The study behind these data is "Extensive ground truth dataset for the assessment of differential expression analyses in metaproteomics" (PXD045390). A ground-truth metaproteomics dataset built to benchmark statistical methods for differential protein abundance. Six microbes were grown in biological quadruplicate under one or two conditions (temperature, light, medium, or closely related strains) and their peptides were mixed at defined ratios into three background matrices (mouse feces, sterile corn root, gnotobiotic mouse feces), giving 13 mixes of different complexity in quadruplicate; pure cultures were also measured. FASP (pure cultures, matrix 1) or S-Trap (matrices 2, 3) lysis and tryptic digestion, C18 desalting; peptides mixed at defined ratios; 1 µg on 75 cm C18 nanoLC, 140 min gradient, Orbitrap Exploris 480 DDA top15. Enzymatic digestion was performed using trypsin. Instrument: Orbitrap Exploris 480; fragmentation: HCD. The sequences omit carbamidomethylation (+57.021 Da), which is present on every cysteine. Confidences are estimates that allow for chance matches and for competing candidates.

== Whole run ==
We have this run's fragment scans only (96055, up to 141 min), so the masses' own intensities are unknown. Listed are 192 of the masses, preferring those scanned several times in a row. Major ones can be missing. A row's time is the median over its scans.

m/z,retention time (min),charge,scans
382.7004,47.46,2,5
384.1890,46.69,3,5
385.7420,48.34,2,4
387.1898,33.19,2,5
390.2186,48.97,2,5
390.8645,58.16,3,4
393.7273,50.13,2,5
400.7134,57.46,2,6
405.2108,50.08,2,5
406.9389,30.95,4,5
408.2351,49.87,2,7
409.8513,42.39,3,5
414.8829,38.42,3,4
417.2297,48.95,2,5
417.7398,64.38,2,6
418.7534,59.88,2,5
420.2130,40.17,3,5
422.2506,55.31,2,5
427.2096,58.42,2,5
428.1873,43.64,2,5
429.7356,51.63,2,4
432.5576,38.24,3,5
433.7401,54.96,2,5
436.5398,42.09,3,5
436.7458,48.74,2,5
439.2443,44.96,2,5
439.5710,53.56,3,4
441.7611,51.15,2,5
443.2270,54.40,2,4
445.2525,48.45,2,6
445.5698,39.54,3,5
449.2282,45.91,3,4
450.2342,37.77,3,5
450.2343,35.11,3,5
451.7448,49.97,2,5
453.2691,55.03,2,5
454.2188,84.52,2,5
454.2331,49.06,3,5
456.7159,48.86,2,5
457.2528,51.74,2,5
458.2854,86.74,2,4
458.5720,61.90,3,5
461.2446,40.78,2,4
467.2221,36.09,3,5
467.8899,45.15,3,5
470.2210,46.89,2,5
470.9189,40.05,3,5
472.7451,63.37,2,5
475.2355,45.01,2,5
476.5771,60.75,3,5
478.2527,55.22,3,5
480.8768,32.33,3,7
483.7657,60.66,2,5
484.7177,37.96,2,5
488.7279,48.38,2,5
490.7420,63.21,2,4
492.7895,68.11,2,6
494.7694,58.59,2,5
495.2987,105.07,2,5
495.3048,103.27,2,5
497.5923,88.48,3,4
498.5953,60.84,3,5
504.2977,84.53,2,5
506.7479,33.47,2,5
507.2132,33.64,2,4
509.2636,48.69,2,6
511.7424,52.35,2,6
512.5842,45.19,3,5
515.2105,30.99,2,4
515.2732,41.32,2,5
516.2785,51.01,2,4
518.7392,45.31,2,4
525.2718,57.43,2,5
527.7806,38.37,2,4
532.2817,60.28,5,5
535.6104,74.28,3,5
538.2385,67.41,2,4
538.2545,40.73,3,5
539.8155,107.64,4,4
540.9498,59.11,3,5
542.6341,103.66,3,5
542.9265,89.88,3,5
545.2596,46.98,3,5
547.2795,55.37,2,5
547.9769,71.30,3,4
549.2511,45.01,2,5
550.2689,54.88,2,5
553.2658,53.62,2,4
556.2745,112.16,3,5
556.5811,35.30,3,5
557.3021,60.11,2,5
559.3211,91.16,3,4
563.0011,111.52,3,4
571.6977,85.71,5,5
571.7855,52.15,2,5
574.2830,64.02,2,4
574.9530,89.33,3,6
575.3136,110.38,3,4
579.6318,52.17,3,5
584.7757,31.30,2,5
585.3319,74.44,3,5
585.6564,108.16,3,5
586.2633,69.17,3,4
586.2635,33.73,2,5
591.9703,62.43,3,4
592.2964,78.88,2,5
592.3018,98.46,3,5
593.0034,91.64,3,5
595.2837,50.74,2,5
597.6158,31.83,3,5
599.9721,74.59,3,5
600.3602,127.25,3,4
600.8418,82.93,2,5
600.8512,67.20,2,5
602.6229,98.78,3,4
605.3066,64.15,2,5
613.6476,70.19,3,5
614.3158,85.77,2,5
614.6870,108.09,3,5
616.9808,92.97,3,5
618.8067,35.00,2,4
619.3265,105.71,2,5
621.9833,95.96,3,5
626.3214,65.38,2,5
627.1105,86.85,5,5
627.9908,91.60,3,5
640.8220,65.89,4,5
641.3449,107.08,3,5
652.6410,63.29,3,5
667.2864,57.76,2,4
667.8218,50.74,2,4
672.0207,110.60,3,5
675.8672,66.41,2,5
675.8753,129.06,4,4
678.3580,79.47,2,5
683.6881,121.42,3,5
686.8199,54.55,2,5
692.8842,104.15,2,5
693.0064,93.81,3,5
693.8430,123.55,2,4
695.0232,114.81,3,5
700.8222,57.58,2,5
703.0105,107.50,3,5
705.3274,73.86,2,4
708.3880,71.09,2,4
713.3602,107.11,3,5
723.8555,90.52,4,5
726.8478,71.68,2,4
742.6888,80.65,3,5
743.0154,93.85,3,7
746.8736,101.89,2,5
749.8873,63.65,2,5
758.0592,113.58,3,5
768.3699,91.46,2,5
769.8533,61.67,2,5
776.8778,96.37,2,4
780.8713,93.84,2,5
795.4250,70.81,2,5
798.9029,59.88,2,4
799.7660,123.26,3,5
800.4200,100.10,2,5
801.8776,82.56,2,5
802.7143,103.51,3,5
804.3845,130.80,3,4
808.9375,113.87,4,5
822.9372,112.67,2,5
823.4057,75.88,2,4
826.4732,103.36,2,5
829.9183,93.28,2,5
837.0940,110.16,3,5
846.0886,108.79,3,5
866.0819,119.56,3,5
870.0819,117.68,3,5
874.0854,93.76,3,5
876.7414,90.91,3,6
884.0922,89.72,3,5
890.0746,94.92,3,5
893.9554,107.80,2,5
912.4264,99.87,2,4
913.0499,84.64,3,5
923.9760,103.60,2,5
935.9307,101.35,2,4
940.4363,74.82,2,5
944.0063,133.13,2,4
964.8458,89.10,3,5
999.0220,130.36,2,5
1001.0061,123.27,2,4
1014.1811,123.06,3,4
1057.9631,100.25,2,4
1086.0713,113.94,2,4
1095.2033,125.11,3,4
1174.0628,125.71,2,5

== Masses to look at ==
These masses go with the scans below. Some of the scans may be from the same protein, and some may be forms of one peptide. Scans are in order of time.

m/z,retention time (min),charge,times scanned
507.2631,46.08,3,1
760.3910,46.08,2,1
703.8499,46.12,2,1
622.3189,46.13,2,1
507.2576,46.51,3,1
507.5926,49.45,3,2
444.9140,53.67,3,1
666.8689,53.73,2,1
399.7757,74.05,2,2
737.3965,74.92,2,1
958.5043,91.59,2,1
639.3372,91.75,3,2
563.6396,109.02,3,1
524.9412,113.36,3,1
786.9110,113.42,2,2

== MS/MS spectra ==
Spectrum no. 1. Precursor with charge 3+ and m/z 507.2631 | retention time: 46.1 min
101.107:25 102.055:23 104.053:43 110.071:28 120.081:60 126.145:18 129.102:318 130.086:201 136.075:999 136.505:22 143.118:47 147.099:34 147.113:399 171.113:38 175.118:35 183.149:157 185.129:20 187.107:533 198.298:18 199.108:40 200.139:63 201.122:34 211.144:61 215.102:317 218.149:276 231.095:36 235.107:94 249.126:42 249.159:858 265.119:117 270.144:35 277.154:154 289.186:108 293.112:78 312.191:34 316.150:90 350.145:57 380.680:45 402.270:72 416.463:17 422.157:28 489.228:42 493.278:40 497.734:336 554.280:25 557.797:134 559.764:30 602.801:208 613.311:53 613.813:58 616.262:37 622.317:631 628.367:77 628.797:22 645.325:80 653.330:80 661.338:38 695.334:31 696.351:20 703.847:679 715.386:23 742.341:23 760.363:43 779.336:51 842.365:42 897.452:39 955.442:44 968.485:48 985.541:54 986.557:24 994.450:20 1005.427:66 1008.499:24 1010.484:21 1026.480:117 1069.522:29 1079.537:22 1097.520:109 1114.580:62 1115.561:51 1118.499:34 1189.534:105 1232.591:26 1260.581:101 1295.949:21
Candidate sequences:
- IYEENSRPELAAK | high
Fragment matches: y1 (147.113), y2 (218.149), y3 (289.186), y4 (402.270), y6 (628.367), y9 (985.541), y9^2+ (493.278), y10 (1114.580), y10^2+ (557.797), y11^2+ (622.317), y12^2+ (703.847), b2 (277.154), b9 (1118.499), b9^2+ (559.764), y1-H2O (129.102), y1-NH3 (130.086), y2-H2O (200.139), y2-NH3 (201.122), y11-H2O^2+ (613.311), y12-NH3^2+ (695.334), a2 (249.159), int LA (185.129), int YE-CO (265.119), int YE (293.112), int YEE (422.157), K immonium (101.107), E immonium (102.055), Y immonium (136.075), y11-H2O^2+ M+1 (613.813)

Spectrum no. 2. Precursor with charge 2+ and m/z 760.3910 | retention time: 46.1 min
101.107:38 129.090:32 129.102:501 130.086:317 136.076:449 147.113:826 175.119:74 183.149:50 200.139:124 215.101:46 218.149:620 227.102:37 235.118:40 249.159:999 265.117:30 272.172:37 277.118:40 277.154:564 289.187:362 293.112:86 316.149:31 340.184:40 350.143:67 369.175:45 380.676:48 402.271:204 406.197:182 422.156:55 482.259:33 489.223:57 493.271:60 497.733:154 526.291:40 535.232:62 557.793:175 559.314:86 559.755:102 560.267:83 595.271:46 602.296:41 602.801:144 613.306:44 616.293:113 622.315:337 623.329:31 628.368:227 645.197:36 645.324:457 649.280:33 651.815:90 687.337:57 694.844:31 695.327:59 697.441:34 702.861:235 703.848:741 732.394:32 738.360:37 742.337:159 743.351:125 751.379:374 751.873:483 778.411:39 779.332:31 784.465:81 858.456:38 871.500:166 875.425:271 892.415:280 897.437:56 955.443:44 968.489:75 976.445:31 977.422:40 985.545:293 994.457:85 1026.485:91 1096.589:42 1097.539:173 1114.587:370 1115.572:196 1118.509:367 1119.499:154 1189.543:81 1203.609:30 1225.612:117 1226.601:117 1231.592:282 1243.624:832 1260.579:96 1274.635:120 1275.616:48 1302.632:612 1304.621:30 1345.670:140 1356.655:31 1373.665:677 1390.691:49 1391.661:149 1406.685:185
The same neutral mass as scan 1, at another charge and at about the same time. Recurring here: scan 1's y4, y6, y9, y9^2+, y10, y10^2+, y11^2+ and y12^2+.
Candidate sequences:
- IYEENSRPELAAK | high
Fragment matches: y1 (147.113), y2 (218.149), y3 (289.187), y4 (402.271), y6 (628.368), y7 (784.465), y8 (871.500), y9 (985.545), y9^2+ (493.271), y10 (1114.587), y10^2+ (557.793), y11 (1243.624), y11^2+ (622.315), y12 (1406.685), y12^2+ (703.848), b2 (277.154), b3 (406.197), b4 (535.232), b5 (649.280), b7 (892.415), b9 (1118.509), b9^2+ (559.755), b10 (1231.592), b10^2+ (616.293), b11 (1302.632), b11^2+ (651.815), b12 (1373.665), b12^2+ (687.337), y1-H2O (129.102), y1-NH3 (130.086), y2-H2O (200.139), y11-H2O (1225.612), y11-NH3 (1226.601), y11-H2O^2+ (613.306), y12-H2O^2+ (694.844), y12-NH3^2+ (695.327), a2 (249.159), a11 (1274.635), a12 (1345.670), p-H2O^2+ (751.379), p-NH3^2+ (751.873), int PE (227.102), int YE-CO (265.117), int YE (293.112), int PEL (340.184), int YEE (422.156), int PELAA (482.259), K immonium (101.107), Y immonium (136.076)

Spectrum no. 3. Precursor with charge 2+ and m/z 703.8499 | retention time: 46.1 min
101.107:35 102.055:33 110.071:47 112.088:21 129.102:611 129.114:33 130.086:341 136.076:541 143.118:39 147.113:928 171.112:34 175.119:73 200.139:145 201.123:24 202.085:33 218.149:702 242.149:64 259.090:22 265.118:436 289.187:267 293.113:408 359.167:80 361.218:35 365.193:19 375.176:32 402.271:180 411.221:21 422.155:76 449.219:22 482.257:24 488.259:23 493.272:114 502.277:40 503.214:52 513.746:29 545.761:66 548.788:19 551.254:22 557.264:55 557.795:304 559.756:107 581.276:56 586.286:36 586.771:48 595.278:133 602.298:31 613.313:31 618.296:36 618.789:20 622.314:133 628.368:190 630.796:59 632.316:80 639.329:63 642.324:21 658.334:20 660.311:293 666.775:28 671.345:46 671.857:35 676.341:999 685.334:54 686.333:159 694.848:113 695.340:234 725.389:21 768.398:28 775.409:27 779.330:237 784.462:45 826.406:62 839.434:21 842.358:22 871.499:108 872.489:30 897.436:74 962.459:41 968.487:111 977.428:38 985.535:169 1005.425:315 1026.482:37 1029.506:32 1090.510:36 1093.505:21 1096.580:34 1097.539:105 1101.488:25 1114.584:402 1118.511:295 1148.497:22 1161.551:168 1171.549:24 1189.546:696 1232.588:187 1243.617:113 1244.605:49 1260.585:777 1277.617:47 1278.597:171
Relative to scan 2, this peptide measures about 113.08 Da lighter. Shared peaks include that scan's y7, y8, y9, y9^2+, y10, y10^2+, y11 and y11^2+. Moved by the same mass, divided by the ion's charge: scan 2's b3 to 293.113 (b2 here), b4 to 422.155 (b3 here), b7 to 779.330 (b6 here), b9 to 1005.425 (b8 here), b9^2+ to 503.214 (b8^2+ here).
Candidate sequences:
- YEENSRPELAAK | high
Fragment matches: y1 (147.113), y2 (218.149), y3 (289.187), y4 (402.271), y6 (628.368), y7 (784.462), y8 (871.499), y9 (985.535), y9^2+ (493.272), y10 (1114.584), y10^2+ (557.795), y11 (1243.617), y11^2+ (622.314), b2 (293.113), b3 (422.155), b6 (779.330), b8 (1005.425), b8^2+ (503.214), b9 (1118.511), b9^2+ (559.756), b10 (1189.546), b10^2+ (595.278), b11 (1260.585), b11^2+ (630.796), y1-H2O (129.102), y1-NH3 (130.086), y2-H2O (200.139), y2-NH3 (201.123), y10-H2O (1096.580), y10-H2O^2+ (548.788), y11-H2O^2+ (613.313), b9-NH3 (1101.488), a2 (265.118), a8 (977.428), a9 (1090.510), a10 (1161.551), a11 (1232.588), p-H2O^2+ (694.848), p-NH3^2+ (695.340), int EE (259.090), int PELA (411.221), int PELAA (482.257), K immonium (101.107), E immonium (102.055), R-NH3 immonium (112.088), R immonium (129.114), Y immonium (136.076)

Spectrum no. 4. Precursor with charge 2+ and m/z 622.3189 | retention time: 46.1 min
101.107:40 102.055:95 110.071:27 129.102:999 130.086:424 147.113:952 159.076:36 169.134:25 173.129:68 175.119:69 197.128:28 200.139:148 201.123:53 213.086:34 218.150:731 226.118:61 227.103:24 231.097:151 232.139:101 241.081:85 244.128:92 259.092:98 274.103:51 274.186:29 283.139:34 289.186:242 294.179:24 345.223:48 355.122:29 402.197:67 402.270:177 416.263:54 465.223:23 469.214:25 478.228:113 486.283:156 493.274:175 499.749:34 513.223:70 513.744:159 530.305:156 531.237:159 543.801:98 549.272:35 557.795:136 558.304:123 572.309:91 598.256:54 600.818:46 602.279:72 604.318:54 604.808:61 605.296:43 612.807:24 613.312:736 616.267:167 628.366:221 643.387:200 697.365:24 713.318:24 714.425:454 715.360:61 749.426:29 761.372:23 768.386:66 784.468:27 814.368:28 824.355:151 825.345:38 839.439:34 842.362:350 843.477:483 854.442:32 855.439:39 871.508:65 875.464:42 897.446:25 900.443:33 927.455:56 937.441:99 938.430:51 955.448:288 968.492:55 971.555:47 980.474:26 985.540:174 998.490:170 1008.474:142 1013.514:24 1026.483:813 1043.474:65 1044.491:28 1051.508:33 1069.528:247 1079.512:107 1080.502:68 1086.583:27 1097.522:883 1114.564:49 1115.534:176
Compared with scan 3, this peptide measures about 163.06 Da lighter. Shared peaks include that scan's y2, y3, y4, y6, y7, y9, y9^2+ and y10^2+. Shifted by that mass, divided by the ion's charge: that scan's b3 to 259.092 (b2 here), b6 to 616.267 (b5 here), b8 to 842.362 (b7 here), b9 to 955.448 (b8 here), b9^2+ to 478.228 (b8^2+ here).
Candidate sequences:
- EENSRPELAAK | high
Fragment matches: y1 (147.113), y2 (218.150), y3 (289.186), y4 (402.270), y6 (628.366), y7 (784.468), y9 (985.540), y9^2+ (493.274), y10^2+ (557.795), b2 (259.092), b5 (616.267), b6 (713.318), b7 (842.362), b8 (955.448), b8^2+ (478.228), b9 (1026.483), b9^2+ (513.744), b10 (1097.522), y1-H2O (129.102), y1-NH3 (130.086), y2-H2O (200.139), y2-NH3 (201.123), b2-H2O (241.081), b3-H2O (355.122), b5-H2O (598.256), b7-H2O (824.355), b8-H2O (937.441), b9-H2O (1008.474), b10-H2O (1079.512), b10-NH3 (1080.502), a1 (102.055), a2 (231.097), a7 (814.368), a8 (927.455), a9 (998.490), a10 (1069.528), p-H2O^2+ (613.312), int PE (227.103), K immonium (101.107)

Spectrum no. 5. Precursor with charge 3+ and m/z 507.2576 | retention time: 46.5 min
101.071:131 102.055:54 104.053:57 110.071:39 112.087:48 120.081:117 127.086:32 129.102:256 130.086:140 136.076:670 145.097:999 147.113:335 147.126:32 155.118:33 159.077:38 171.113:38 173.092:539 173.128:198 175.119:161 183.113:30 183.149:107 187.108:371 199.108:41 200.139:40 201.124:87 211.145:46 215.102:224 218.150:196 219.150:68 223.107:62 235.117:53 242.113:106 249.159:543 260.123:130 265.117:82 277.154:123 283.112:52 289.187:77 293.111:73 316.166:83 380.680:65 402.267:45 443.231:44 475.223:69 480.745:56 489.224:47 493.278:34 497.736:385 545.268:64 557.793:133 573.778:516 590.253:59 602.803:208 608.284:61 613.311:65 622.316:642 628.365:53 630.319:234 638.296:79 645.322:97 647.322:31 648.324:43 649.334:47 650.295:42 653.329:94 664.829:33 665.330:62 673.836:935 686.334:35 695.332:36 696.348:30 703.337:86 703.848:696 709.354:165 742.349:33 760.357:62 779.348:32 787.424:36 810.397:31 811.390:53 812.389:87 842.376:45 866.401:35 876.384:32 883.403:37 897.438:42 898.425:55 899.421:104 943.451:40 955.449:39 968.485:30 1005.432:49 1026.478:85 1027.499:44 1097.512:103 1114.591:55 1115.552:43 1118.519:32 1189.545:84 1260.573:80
The same neutral mass as scan 2, in a different charge state and at about the same time. The peaks in common include scan 2's y3, y4, y6, y9^2+, y10, y10^2+, y11^2+ and y12^2+.
Candidate sequences:
- IYEENSRPELAAK | fairly high
Fragment matches: y1 (147.113), y2 (218.150), y3 (289.187), y3^2+ (145.097), y4 (402.267), y6 (628.365), y9^2+ (493.278), y10 (1114.591), y10^2+ (557.793), y11^2+ (622.316), y12^2+ (703.848), b2 (277.154), b9 (1118.519), y1-H2O (129.102), y1-NH3 (130.086), y2-H2O (200.139), y2-NH3 (201.124), y11-H2O^2+ (613.311), y12-NH3^2+ (695.332), a2 (249.159), E immonium (102.055), R-NH3 immonium (112.087), Y immonium (136.076)

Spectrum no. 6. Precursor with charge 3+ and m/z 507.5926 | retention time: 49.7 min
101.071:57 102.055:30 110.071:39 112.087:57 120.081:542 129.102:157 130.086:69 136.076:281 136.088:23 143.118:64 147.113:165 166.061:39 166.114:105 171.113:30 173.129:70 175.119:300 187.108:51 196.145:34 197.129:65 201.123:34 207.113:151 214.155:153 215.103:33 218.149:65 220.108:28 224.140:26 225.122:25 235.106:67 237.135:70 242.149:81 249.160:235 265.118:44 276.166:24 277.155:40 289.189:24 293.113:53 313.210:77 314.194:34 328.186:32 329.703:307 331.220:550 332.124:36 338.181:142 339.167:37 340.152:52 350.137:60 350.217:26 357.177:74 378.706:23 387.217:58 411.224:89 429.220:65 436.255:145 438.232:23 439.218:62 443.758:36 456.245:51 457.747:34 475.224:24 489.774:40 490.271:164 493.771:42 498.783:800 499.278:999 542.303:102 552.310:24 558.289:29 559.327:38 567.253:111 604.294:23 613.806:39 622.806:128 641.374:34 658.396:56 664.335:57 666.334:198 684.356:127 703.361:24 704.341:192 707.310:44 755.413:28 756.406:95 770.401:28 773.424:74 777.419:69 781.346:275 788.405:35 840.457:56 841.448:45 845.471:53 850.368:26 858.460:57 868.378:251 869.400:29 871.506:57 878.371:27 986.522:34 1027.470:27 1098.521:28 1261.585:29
Against scan 1, this peptide measures about 0.99 Da heavier. Recurring here: scan 1's b2, y1, y2 and y3. Shifted by that mass, divided by the ion's charge: scan 1's y9 to 986.522, y9^2+ to 493.771, y10^2+ to 558.289, y11^2+ to 622.806, y12^2+ to 704.341.
Candidate sequences:
- IYEEN(deam)SRPELAAK | fairly high
Fragment matches: y1 (147.113), y2 (218.149), y3 (289.189), y8 (871.506), y8^2+ (436.255), y9 (986.522), y9^2+ (493.771), y10^2+ (558.289), y11^2+ (622.806), y12^2+ (704.341), b2 (277.155), y1-H2O (129.102), y1-NH3 (130.086), y2-NH3 (201.123), y10-NH3 (1098.521), y11-H2O^2+ (613.806), a2 (249.160), E immonium (102.055), R-NH3 immonium (112.087), Y immonium (136.076)

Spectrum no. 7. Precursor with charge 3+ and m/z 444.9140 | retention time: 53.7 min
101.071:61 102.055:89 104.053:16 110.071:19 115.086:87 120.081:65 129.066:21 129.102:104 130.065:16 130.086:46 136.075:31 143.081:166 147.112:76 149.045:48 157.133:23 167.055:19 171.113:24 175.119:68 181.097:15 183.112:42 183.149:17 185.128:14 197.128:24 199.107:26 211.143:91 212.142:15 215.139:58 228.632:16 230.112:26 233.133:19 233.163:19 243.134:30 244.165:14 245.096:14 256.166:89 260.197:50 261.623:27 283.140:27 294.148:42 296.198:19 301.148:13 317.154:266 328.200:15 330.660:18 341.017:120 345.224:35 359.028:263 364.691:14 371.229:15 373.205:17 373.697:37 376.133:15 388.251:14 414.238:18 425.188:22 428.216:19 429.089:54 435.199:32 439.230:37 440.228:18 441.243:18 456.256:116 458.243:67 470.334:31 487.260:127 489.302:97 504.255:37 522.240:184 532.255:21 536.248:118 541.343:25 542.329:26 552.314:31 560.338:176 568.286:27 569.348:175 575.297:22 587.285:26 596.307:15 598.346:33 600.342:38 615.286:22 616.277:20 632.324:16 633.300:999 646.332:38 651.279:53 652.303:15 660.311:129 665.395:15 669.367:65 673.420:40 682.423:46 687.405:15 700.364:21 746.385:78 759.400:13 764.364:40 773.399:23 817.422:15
Candidate sequences:
- M(ox)LRDQLATQLK | fairly high
Fragment matches: y1 (147.112), y2 (260.197), y3 (388.251), y4 (489.302), y5 (560.338), y6 (673.420), b4 (532.255), b5 (660.311), b5^2+ (330.660), b6 (773.399), y1-H2O (129.102), y1-NH3 (130.086), y3-NH3 (371.229), y5-H2O (542.329), b2-CH4SO (197.128), a2 (233.133), a4 (504.255), Q immonium (101.071), M immonium (104.053)
Likely interfering peptide: KAGAQLLEPMM(ox)K/3 at m/z 444.90, with y2 (294.148), b4 (328.200), y3 (425.188), b5 (456.256), y4 (522.240), y5 (651.279), b7 (682.423), y6 (764.364)

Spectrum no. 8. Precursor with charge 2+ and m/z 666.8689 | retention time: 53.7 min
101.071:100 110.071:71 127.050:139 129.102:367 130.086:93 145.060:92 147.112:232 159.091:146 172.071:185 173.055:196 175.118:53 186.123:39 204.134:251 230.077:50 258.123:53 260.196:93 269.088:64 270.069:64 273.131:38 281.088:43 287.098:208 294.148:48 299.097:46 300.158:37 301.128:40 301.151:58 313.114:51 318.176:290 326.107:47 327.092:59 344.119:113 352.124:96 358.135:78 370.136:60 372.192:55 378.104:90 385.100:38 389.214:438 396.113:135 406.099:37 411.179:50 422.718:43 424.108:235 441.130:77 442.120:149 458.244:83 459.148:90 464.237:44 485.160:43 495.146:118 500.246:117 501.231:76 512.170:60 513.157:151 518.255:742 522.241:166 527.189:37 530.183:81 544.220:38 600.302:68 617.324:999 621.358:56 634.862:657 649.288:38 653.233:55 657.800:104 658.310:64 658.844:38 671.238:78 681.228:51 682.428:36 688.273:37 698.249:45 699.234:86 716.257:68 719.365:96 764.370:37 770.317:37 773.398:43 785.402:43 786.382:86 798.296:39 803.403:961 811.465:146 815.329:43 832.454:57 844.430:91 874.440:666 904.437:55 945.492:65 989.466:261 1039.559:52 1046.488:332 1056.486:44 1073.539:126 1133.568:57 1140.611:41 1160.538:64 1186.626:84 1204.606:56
Same neutral mass as scan 7, in a different charge state and at about the same time. Recurring here: scan 7's b6, y1 and y2.
Candidate sequences:
- M(ox)LRDQLATQLK | fairly high
Fragment matches: y1 (147.112), y2 (260.196), b6 (773.398), b7 (844.430), b7^2+ (422.718), b8 (945.492), b9 (1073.539), b10 (1186.626), y1-H2O (129.102), y1-NH3 (130.086), b8-H2O^2+ (464.237), Q immonium (101.071)
Likely interfering peptide: GDNGDAWVEANGK/2 at m/z 666.79, with b2 (173.055), y2 (204.134), b3 (287.098), y3 (318.176), b4 (344.119), y4 (389.214), b5 (459.148), y5 (518.255), b6 (530.183), y6 (617.324), y7 (803.403), b8 (815.329), y8 (874.440), y9 (989.466), y10 (1046.488), y11 (1160.538)

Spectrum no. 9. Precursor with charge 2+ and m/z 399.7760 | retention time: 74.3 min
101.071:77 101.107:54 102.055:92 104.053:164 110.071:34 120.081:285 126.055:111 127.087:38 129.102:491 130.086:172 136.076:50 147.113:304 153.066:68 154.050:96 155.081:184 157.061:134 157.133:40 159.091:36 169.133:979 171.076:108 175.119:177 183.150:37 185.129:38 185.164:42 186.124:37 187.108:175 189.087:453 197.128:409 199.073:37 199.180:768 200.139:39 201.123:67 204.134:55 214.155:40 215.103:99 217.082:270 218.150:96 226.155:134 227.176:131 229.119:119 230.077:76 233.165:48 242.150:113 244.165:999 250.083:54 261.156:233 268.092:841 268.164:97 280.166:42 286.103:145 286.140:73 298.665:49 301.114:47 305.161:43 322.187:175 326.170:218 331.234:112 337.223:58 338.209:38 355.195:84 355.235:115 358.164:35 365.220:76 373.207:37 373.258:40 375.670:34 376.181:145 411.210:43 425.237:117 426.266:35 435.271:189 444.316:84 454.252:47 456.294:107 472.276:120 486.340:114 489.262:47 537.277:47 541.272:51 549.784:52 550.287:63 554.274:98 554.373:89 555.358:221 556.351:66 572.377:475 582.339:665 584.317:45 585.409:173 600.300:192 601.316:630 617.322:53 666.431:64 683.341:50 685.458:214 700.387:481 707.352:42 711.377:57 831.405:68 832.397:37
Candidate sequences:
- LIQLLAK | low
- ILQILAK | low
Fragment matches (best match): y1 (147.113), y2 (218.150), y3 (331.234), y4 (444.316), y5 (572.377), y6 (685.458), b2 (227.176), b3 (355.235), y1-H2O (129.102), y1-NH3 (130.086), y2-H2O (200.139), y2-NH3 (201.123), b3-H2O (337.223), b3-NH3 (338.209), a2 (199.180), Q immonium (101.071), K immonium (101.107)

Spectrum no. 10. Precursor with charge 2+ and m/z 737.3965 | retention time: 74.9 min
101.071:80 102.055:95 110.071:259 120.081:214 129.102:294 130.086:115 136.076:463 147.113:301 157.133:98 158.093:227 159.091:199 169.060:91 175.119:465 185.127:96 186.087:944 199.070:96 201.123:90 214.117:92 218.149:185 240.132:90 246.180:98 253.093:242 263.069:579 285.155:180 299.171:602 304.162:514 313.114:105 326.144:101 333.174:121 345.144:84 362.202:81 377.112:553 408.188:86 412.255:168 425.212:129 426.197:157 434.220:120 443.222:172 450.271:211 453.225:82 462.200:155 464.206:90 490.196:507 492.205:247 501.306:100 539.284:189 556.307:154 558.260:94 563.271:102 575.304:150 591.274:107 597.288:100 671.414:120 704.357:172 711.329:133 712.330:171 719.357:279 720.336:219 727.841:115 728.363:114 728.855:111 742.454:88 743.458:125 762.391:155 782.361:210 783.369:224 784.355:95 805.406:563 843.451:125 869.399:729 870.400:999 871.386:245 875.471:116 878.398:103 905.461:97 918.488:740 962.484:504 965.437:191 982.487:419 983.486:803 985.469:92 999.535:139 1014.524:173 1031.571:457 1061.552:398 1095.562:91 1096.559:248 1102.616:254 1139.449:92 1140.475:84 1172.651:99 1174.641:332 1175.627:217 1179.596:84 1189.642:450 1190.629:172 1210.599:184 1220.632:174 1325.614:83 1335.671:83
Candidate sequences:
- ANVSAIITETGAAGAK | high
Fragment matches: y1 (147.113), y2 (218.149), y8 (704.357), y9 (805.406), y10 (918.488), y11 (1031.571), y12 (1102.616), y13 (1189.642), b2 (186.087), b3 (285.155), b5 (443.222), b6 (556.307), y1-H2O (129.102), y1-NH3 (130.086), y2-NH3 (201.123), b2-NH3 (169.060), b5-H2O (425.212), b5-NH3 (426.197), b6-NH3 (539.284), a2 (158.093), E immonium (102.055)
Likely interfering peptide: M(ox)DNLLSANYTDAK/2 at m/z 736.34, with b2 (263.069), y3 (333.174), b3 (377.112), b4 (490.196), y5 (597.288), y6 (711.329), y8 (869.399), y9 (982.487), y10 (1095.562)

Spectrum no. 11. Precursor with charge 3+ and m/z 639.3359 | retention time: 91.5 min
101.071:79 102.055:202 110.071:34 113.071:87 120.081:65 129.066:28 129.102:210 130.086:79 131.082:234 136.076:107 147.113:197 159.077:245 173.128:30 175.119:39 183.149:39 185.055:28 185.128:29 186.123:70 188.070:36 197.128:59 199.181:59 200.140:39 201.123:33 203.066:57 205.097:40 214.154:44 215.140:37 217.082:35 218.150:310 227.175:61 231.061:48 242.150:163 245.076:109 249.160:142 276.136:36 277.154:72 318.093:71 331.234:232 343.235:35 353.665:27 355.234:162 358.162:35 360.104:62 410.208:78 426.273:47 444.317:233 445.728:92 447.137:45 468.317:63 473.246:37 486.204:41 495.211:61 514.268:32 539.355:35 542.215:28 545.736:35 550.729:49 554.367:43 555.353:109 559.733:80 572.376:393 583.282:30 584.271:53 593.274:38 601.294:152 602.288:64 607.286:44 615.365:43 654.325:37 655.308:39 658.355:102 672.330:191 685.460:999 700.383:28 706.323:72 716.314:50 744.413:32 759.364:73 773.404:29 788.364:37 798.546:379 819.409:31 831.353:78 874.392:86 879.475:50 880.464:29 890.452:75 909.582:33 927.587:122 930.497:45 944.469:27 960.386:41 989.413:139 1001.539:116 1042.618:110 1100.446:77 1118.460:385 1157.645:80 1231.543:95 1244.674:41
Candidate sequences:
- GTGKEQASDDEILQILAK | high
Fragment matches: y1 (147.113), y2 (218.150), y3 (331.234), y4 (444.317), y5 (572.376), y6 (685.460), y6^2+ (343.235), y7 (798.546), y8 (927.587), y9 (1042.618), y10 (1157.645), y11 (1244.674), y12^2+ (658.355), y16^2+ (879.475), b2 (159.077), b6 (601.294), b7 (672.330), b8 (759.364), b9 (874.392), b10 (989.413), b10^2+ (495.211), b11 (1118.460), b11^2+ (559.733), b12 (1231.543), y1-H2O (129.102), y1-NH3 (130.086), y2-H2O (200.140), y2-NH3 (201.123), y5-NH3 (555.353), y8-H2O (909.582), b6-H2O (583.282), b6-NH3 (584.271), b7-H2O (654.325), b7-NH3 (655.308), b10-H2O^2+ (486.204), b11-H2O (1100.446), b11-H2O^2+ (550.729), a2 (131.082), int SD-H2O (185.055), int LA (185.128), int GK (186.123), int IL-CO (199.181), int SD (203.066), int LQ-CO (214.154), int DE-CO (217.082), int IL (227.175), int DD (231.061), int LQ (242.150), int DE (245.076), int SDD (318.093), int ILQ (355.234), int DEI (358.162), int DDE (360.104), int QILA (426.273), int SDDE (447.137), int ILQI (468.317), Q immonium (101.071), E immonium (102.055)

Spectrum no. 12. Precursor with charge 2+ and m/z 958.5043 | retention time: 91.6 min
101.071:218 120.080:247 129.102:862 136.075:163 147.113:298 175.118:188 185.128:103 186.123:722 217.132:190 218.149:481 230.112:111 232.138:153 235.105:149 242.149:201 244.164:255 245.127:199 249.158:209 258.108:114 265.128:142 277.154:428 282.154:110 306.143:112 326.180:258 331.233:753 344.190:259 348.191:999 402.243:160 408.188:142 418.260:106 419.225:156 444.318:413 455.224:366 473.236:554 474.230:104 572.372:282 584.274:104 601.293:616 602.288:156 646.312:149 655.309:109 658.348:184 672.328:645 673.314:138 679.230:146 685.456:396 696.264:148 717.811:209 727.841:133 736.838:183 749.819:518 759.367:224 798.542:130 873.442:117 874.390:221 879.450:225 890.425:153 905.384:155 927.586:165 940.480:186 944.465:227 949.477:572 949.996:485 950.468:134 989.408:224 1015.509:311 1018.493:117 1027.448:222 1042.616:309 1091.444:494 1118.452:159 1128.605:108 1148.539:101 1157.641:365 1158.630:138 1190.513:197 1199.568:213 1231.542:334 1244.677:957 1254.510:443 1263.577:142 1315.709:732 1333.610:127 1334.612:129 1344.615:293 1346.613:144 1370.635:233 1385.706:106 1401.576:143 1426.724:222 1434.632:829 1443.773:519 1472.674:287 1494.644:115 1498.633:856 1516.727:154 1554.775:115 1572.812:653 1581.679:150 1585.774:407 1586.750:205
The same neutral mass as scan 11, in a different charge state and at about the same time. Shared peaks include that scan's y5, y6, y7, y8, y9, y10, y11 and y12^2+.
Candidate sequences:
- GTGKEQASDDEILQILAK | high
Fragment matches: y1 (147.113), y2 (218.149), y3 (331.233), y4 (444.318), y5 (572.372), y6 (685.456), y7 (798.542), y8 (927.586), y9 (1042.616), y10 (1157.641), y11 (1244.677), y12 (1315.709), y12^2+ (658.348), y13 (1443.773), y14 (1572.812), b4 (344.190), b5 (473.236), b6 (601.293), b7 (672.328), b8 (759.367), b9 (874.390), b10 (989.408), b11 (1118.452), b12 (1231.542), b13 (1344.615), b14 (1472.674), b14^2+ (736.838), b15 (1585.774), y1-H2O (129.102), y13-NH3 (1426.724), y14-H2O (1554.775), b4-H2O (326.180), b5-H2O (455.224), b6-NH3 (584.274), b7-NH3 (655.309), b14-H2O^2+ (727.841), p-NH3^2+ (949.996), int LA (185.128), int GK (186.123), int EQ-CO (230.112), int LQ (242.149), int EQ (258.108), Q immonium (101.071)
Likely interfering peptide: LYAAPFYGESSM(ox)VM(ox)YR/2 at m/z 958.93, with y1 (175.118), b2 (277.154), b3 (348.191), b4 (419.225), y7 (905.384), y9 (1091.444), y10 (1254.510), y11 (1401.576), y12 (1498.633)

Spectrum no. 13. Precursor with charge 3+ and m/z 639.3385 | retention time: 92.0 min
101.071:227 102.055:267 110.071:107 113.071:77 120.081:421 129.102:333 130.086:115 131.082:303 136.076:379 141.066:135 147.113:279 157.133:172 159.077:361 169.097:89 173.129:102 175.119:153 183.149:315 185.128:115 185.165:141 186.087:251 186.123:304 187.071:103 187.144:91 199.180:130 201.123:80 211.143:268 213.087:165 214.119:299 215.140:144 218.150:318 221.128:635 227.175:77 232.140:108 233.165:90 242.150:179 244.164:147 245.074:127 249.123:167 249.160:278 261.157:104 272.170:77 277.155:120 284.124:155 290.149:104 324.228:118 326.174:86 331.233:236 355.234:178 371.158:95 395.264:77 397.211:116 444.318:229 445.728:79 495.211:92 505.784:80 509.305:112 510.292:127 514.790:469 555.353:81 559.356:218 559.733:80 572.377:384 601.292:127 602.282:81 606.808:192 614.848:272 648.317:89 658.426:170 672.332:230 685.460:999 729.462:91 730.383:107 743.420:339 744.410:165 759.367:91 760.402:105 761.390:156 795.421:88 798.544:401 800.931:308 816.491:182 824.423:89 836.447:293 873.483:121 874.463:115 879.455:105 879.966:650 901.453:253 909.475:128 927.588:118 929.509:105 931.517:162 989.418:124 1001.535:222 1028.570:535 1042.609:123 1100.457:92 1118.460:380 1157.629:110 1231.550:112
The same neutral mass as scan 12, in a different charge state and at about the same time. The peaks in common include that scan's y2, y3, y4, y5, y6, y7, y8 and y9.
Candidate sequences:
- GTGKEQASDDEILQILAK | high
Fragment matches: y1 (147.113), y2 (218.150), y3 (331.233), y4 (444.318), y5 (572.377), y6 (685.460), y7 (798.544), y8 (927.588), y9 (1042.609), b2 (159.077), b6 (601.292), b7 (672.332), b8 (759.367), b10 (989.418), b10^2+ (495.211), b11 (1118.460), b11^2+ (559.733), b12 (1231.550), y1-H2O (129.102), y1-NH3 (130.086), y2-NH3 (201.123), y5-NH3 (555.353), b2-H2O (141.066), b11-H2O (1100.457), a2 (131.082), int ILQ (355.234), Q immonium (101.071), E immonium (102.055)

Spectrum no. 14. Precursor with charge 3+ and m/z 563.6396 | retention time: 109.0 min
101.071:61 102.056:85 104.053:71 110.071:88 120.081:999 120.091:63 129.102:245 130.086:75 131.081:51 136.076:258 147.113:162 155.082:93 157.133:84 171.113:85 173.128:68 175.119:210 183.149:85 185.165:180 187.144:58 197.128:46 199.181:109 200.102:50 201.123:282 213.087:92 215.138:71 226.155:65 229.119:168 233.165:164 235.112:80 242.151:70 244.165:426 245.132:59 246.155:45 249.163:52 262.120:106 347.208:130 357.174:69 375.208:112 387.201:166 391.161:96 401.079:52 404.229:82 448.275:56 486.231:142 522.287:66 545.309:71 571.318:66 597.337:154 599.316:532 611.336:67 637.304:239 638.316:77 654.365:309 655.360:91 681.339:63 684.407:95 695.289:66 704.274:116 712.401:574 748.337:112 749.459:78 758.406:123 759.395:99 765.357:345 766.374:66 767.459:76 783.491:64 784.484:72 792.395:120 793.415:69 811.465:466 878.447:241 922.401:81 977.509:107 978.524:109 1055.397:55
Candidate sequences:
- ERAEIIVIQDFMPK | high
Fragment matches: y1 (147.113), y2 (244.165), y3 (375.208), y5 (637.304), y6 (765.357), y7 (878.447), y8 (977.509), b4 (486.231), b5 (599.316), b6 (712.401), b7 (811.465), y1-H2O (129.102), y1-NH3 (130.086), y2-H2O (226.155), y6-NH3 (748.337), a1 (102.056), a5 (571.318), a6 (684.407), int IQ (242.151), int QDF (391.161), Q immonium (101.071), M immonium (104.053), F immonium (120.081)

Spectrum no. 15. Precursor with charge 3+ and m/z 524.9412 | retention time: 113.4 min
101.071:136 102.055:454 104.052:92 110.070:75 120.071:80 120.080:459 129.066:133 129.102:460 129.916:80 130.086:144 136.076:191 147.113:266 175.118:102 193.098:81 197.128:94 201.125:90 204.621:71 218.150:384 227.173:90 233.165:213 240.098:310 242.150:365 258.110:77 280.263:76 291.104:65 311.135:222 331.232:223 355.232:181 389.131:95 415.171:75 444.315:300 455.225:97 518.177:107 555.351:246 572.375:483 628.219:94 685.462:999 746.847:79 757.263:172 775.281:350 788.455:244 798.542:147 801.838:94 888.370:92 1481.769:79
Against scan 11, the neutral mass is about 343.18 Da lighter. Recurring here: scan 11's y1, y2, y3, y4, y5, y6 and y7. Shifted by that mass: that scan's b6 to 258.110 (b2 here), b11 to 775.281 (b7 here), b12 to 888.370 (b8 here).
Candidate sequences:
- EQASDDEILQILAK | high
Fragment matches: y1 (147.113), y2 (218.150), y3 (331.232), y4 (444.315), y5 (572.375), y6 (685.462), y7 (798.542), b2 (258.110), b7 (775.281), b8 (888.370), y1-H2O (129.102), y1-NH3 (130.086), y2-NH3 (201.125), y5-NH3 (555.351), b2-H2O (240.098), b3-H2O (311.135), b6-H2O (628.219), b7-H2O (757.263), a1 (102.055), int IL (227.173), int LQ (242.150), int ILQ (355.232), int ASDD (389.131), Q immonium (101.071)

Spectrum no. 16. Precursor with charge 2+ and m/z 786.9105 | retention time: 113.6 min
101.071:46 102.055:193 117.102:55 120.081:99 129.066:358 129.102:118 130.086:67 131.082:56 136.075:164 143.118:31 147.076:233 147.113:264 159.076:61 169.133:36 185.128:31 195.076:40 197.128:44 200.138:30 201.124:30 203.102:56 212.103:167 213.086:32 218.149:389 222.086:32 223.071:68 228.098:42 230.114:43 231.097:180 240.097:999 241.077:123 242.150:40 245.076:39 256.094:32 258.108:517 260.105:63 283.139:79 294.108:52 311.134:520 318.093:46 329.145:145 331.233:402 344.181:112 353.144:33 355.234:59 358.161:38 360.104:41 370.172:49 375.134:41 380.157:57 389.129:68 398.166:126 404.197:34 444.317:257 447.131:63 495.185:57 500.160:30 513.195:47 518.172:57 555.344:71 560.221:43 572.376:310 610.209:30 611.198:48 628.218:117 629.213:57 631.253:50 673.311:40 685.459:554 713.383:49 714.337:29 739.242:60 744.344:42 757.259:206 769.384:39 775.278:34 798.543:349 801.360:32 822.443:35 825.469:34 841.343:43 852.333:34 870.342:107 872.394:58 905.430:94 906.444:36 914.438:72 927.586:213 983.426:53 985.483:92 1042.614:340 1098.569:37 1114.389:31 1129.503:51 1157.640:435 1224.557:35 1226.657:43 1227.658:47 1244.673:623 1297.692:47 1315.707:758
The same neutral mass as scan 15, in a different charge state and at about the same time. Recurring here: scan 15's b7, y1, y2, y3, y4, y5, y6 and y7.
Candidate sequences:
- EQASDDEILQILAK | high
Fragment matches: y1 (147.113), y2 (218.149), y3 (331.233), y4 (444.317), y5 (572.376), y6 (685.459), y7 (798.543), y8 (927.586), y9 (1042.614), y10 (1157.640), y11 (1244.673), y12 (1315.707), b2 (258.108), b3 (329.145), b7 (775.278), b10 (1129.503), y1-H2O (129.102), y1-NH3 (130.086), y2-H2O (200.138), y2-NH3 (201.124), y5-NH3 (555.344), y11-H2O (1226.657), y12-H2O (1297.692), y13-H2O^2+ (713.383), b2-H2O (240.097), b3-H2O (311.134), b4-H2O (398.166), b5-H2O (513.195), b6-H2O (628.218), b7-H2O (757.259), b8-H2O (870.342), b9-H2O (983.426), a1 (102.055), a2 (230.114), int AS-CO (131.082), int AS (159.076), int LA (185.128), int LQ (242.150), int DE (245.076), int SDD (318.093), int ILQ (355.234), int DEI (358.161), int DDE (360.104), int ASDD (389.129), Q immonium (101.071), y11-H2O M+1 (1227.658)

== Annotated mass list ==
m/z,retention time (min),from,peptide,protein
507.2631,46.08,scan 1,IYEENSRPELAAK,GatB/Yqey family protein (Q1MDS9)
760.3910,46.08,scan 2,IYEENSRPELAAK,GatB/Yqey family protein (Q1MDS9)
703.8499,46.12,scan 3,YEENSRPELAAK,GatB/Yqey family protein (Q1MDS9)
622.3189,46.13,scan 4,EENSRPELAAK,GatB/Yqey family protein (Q1MDS9)
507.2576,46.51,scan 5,IYEENSRPELAAK,GatB/Yqey family protein (Q1MDS9)
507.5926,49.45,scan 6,IYEEN(deam)SRPELAAK,GatB/Yqey family protein (Q1MDS9)
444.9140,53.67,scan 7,M(ox)LRDQLATQLK,GatB/Yqey family protein (Q1MDS9)
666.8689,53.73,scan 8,M(ox)LRDQLATQLK,GatB/Yqey family protein (Q1MDS9)
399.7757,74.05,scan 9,LIQLLAK (I or L uncertain),GatB/Yqey family protein (Q1MDS9)
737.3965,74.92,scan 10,ANVSAIITETGAAGAK,GatB/Yqey family protein (Q1MDS9)
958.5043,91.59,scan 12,GTGKEQASDDEILQILAK,GatB/Yqey family protein (Q1MDS9)
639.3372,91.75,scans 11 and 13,GTGKEQASDDEILQILAK,GatB/Yqey family protein (Q1MDS9)
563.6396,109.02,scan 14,ERAEIIVIQDFMPK,GatB/Yqey family protein (Q1MDS9)
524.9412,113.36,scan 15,EQASDDEILQILAK,GatB/Yqey family protein (Q1MDS9)
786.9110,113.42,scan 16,EQASDDEILQILAK,GatB/Yqey family protein (Q1MDS9)

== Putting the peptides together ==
- Scans 1, 2, 3, 4, 5, 6, 7, 8, 9, 10, 11, 12, 13, 14, 15 and 16: 9 peptides of GatB/Yqey family protein (RL3410, Q1MDS9, Rhizobium johnstonii). These scans cover residues 1-11, 41-58, 69-95 and 104-119 of its 151 residues.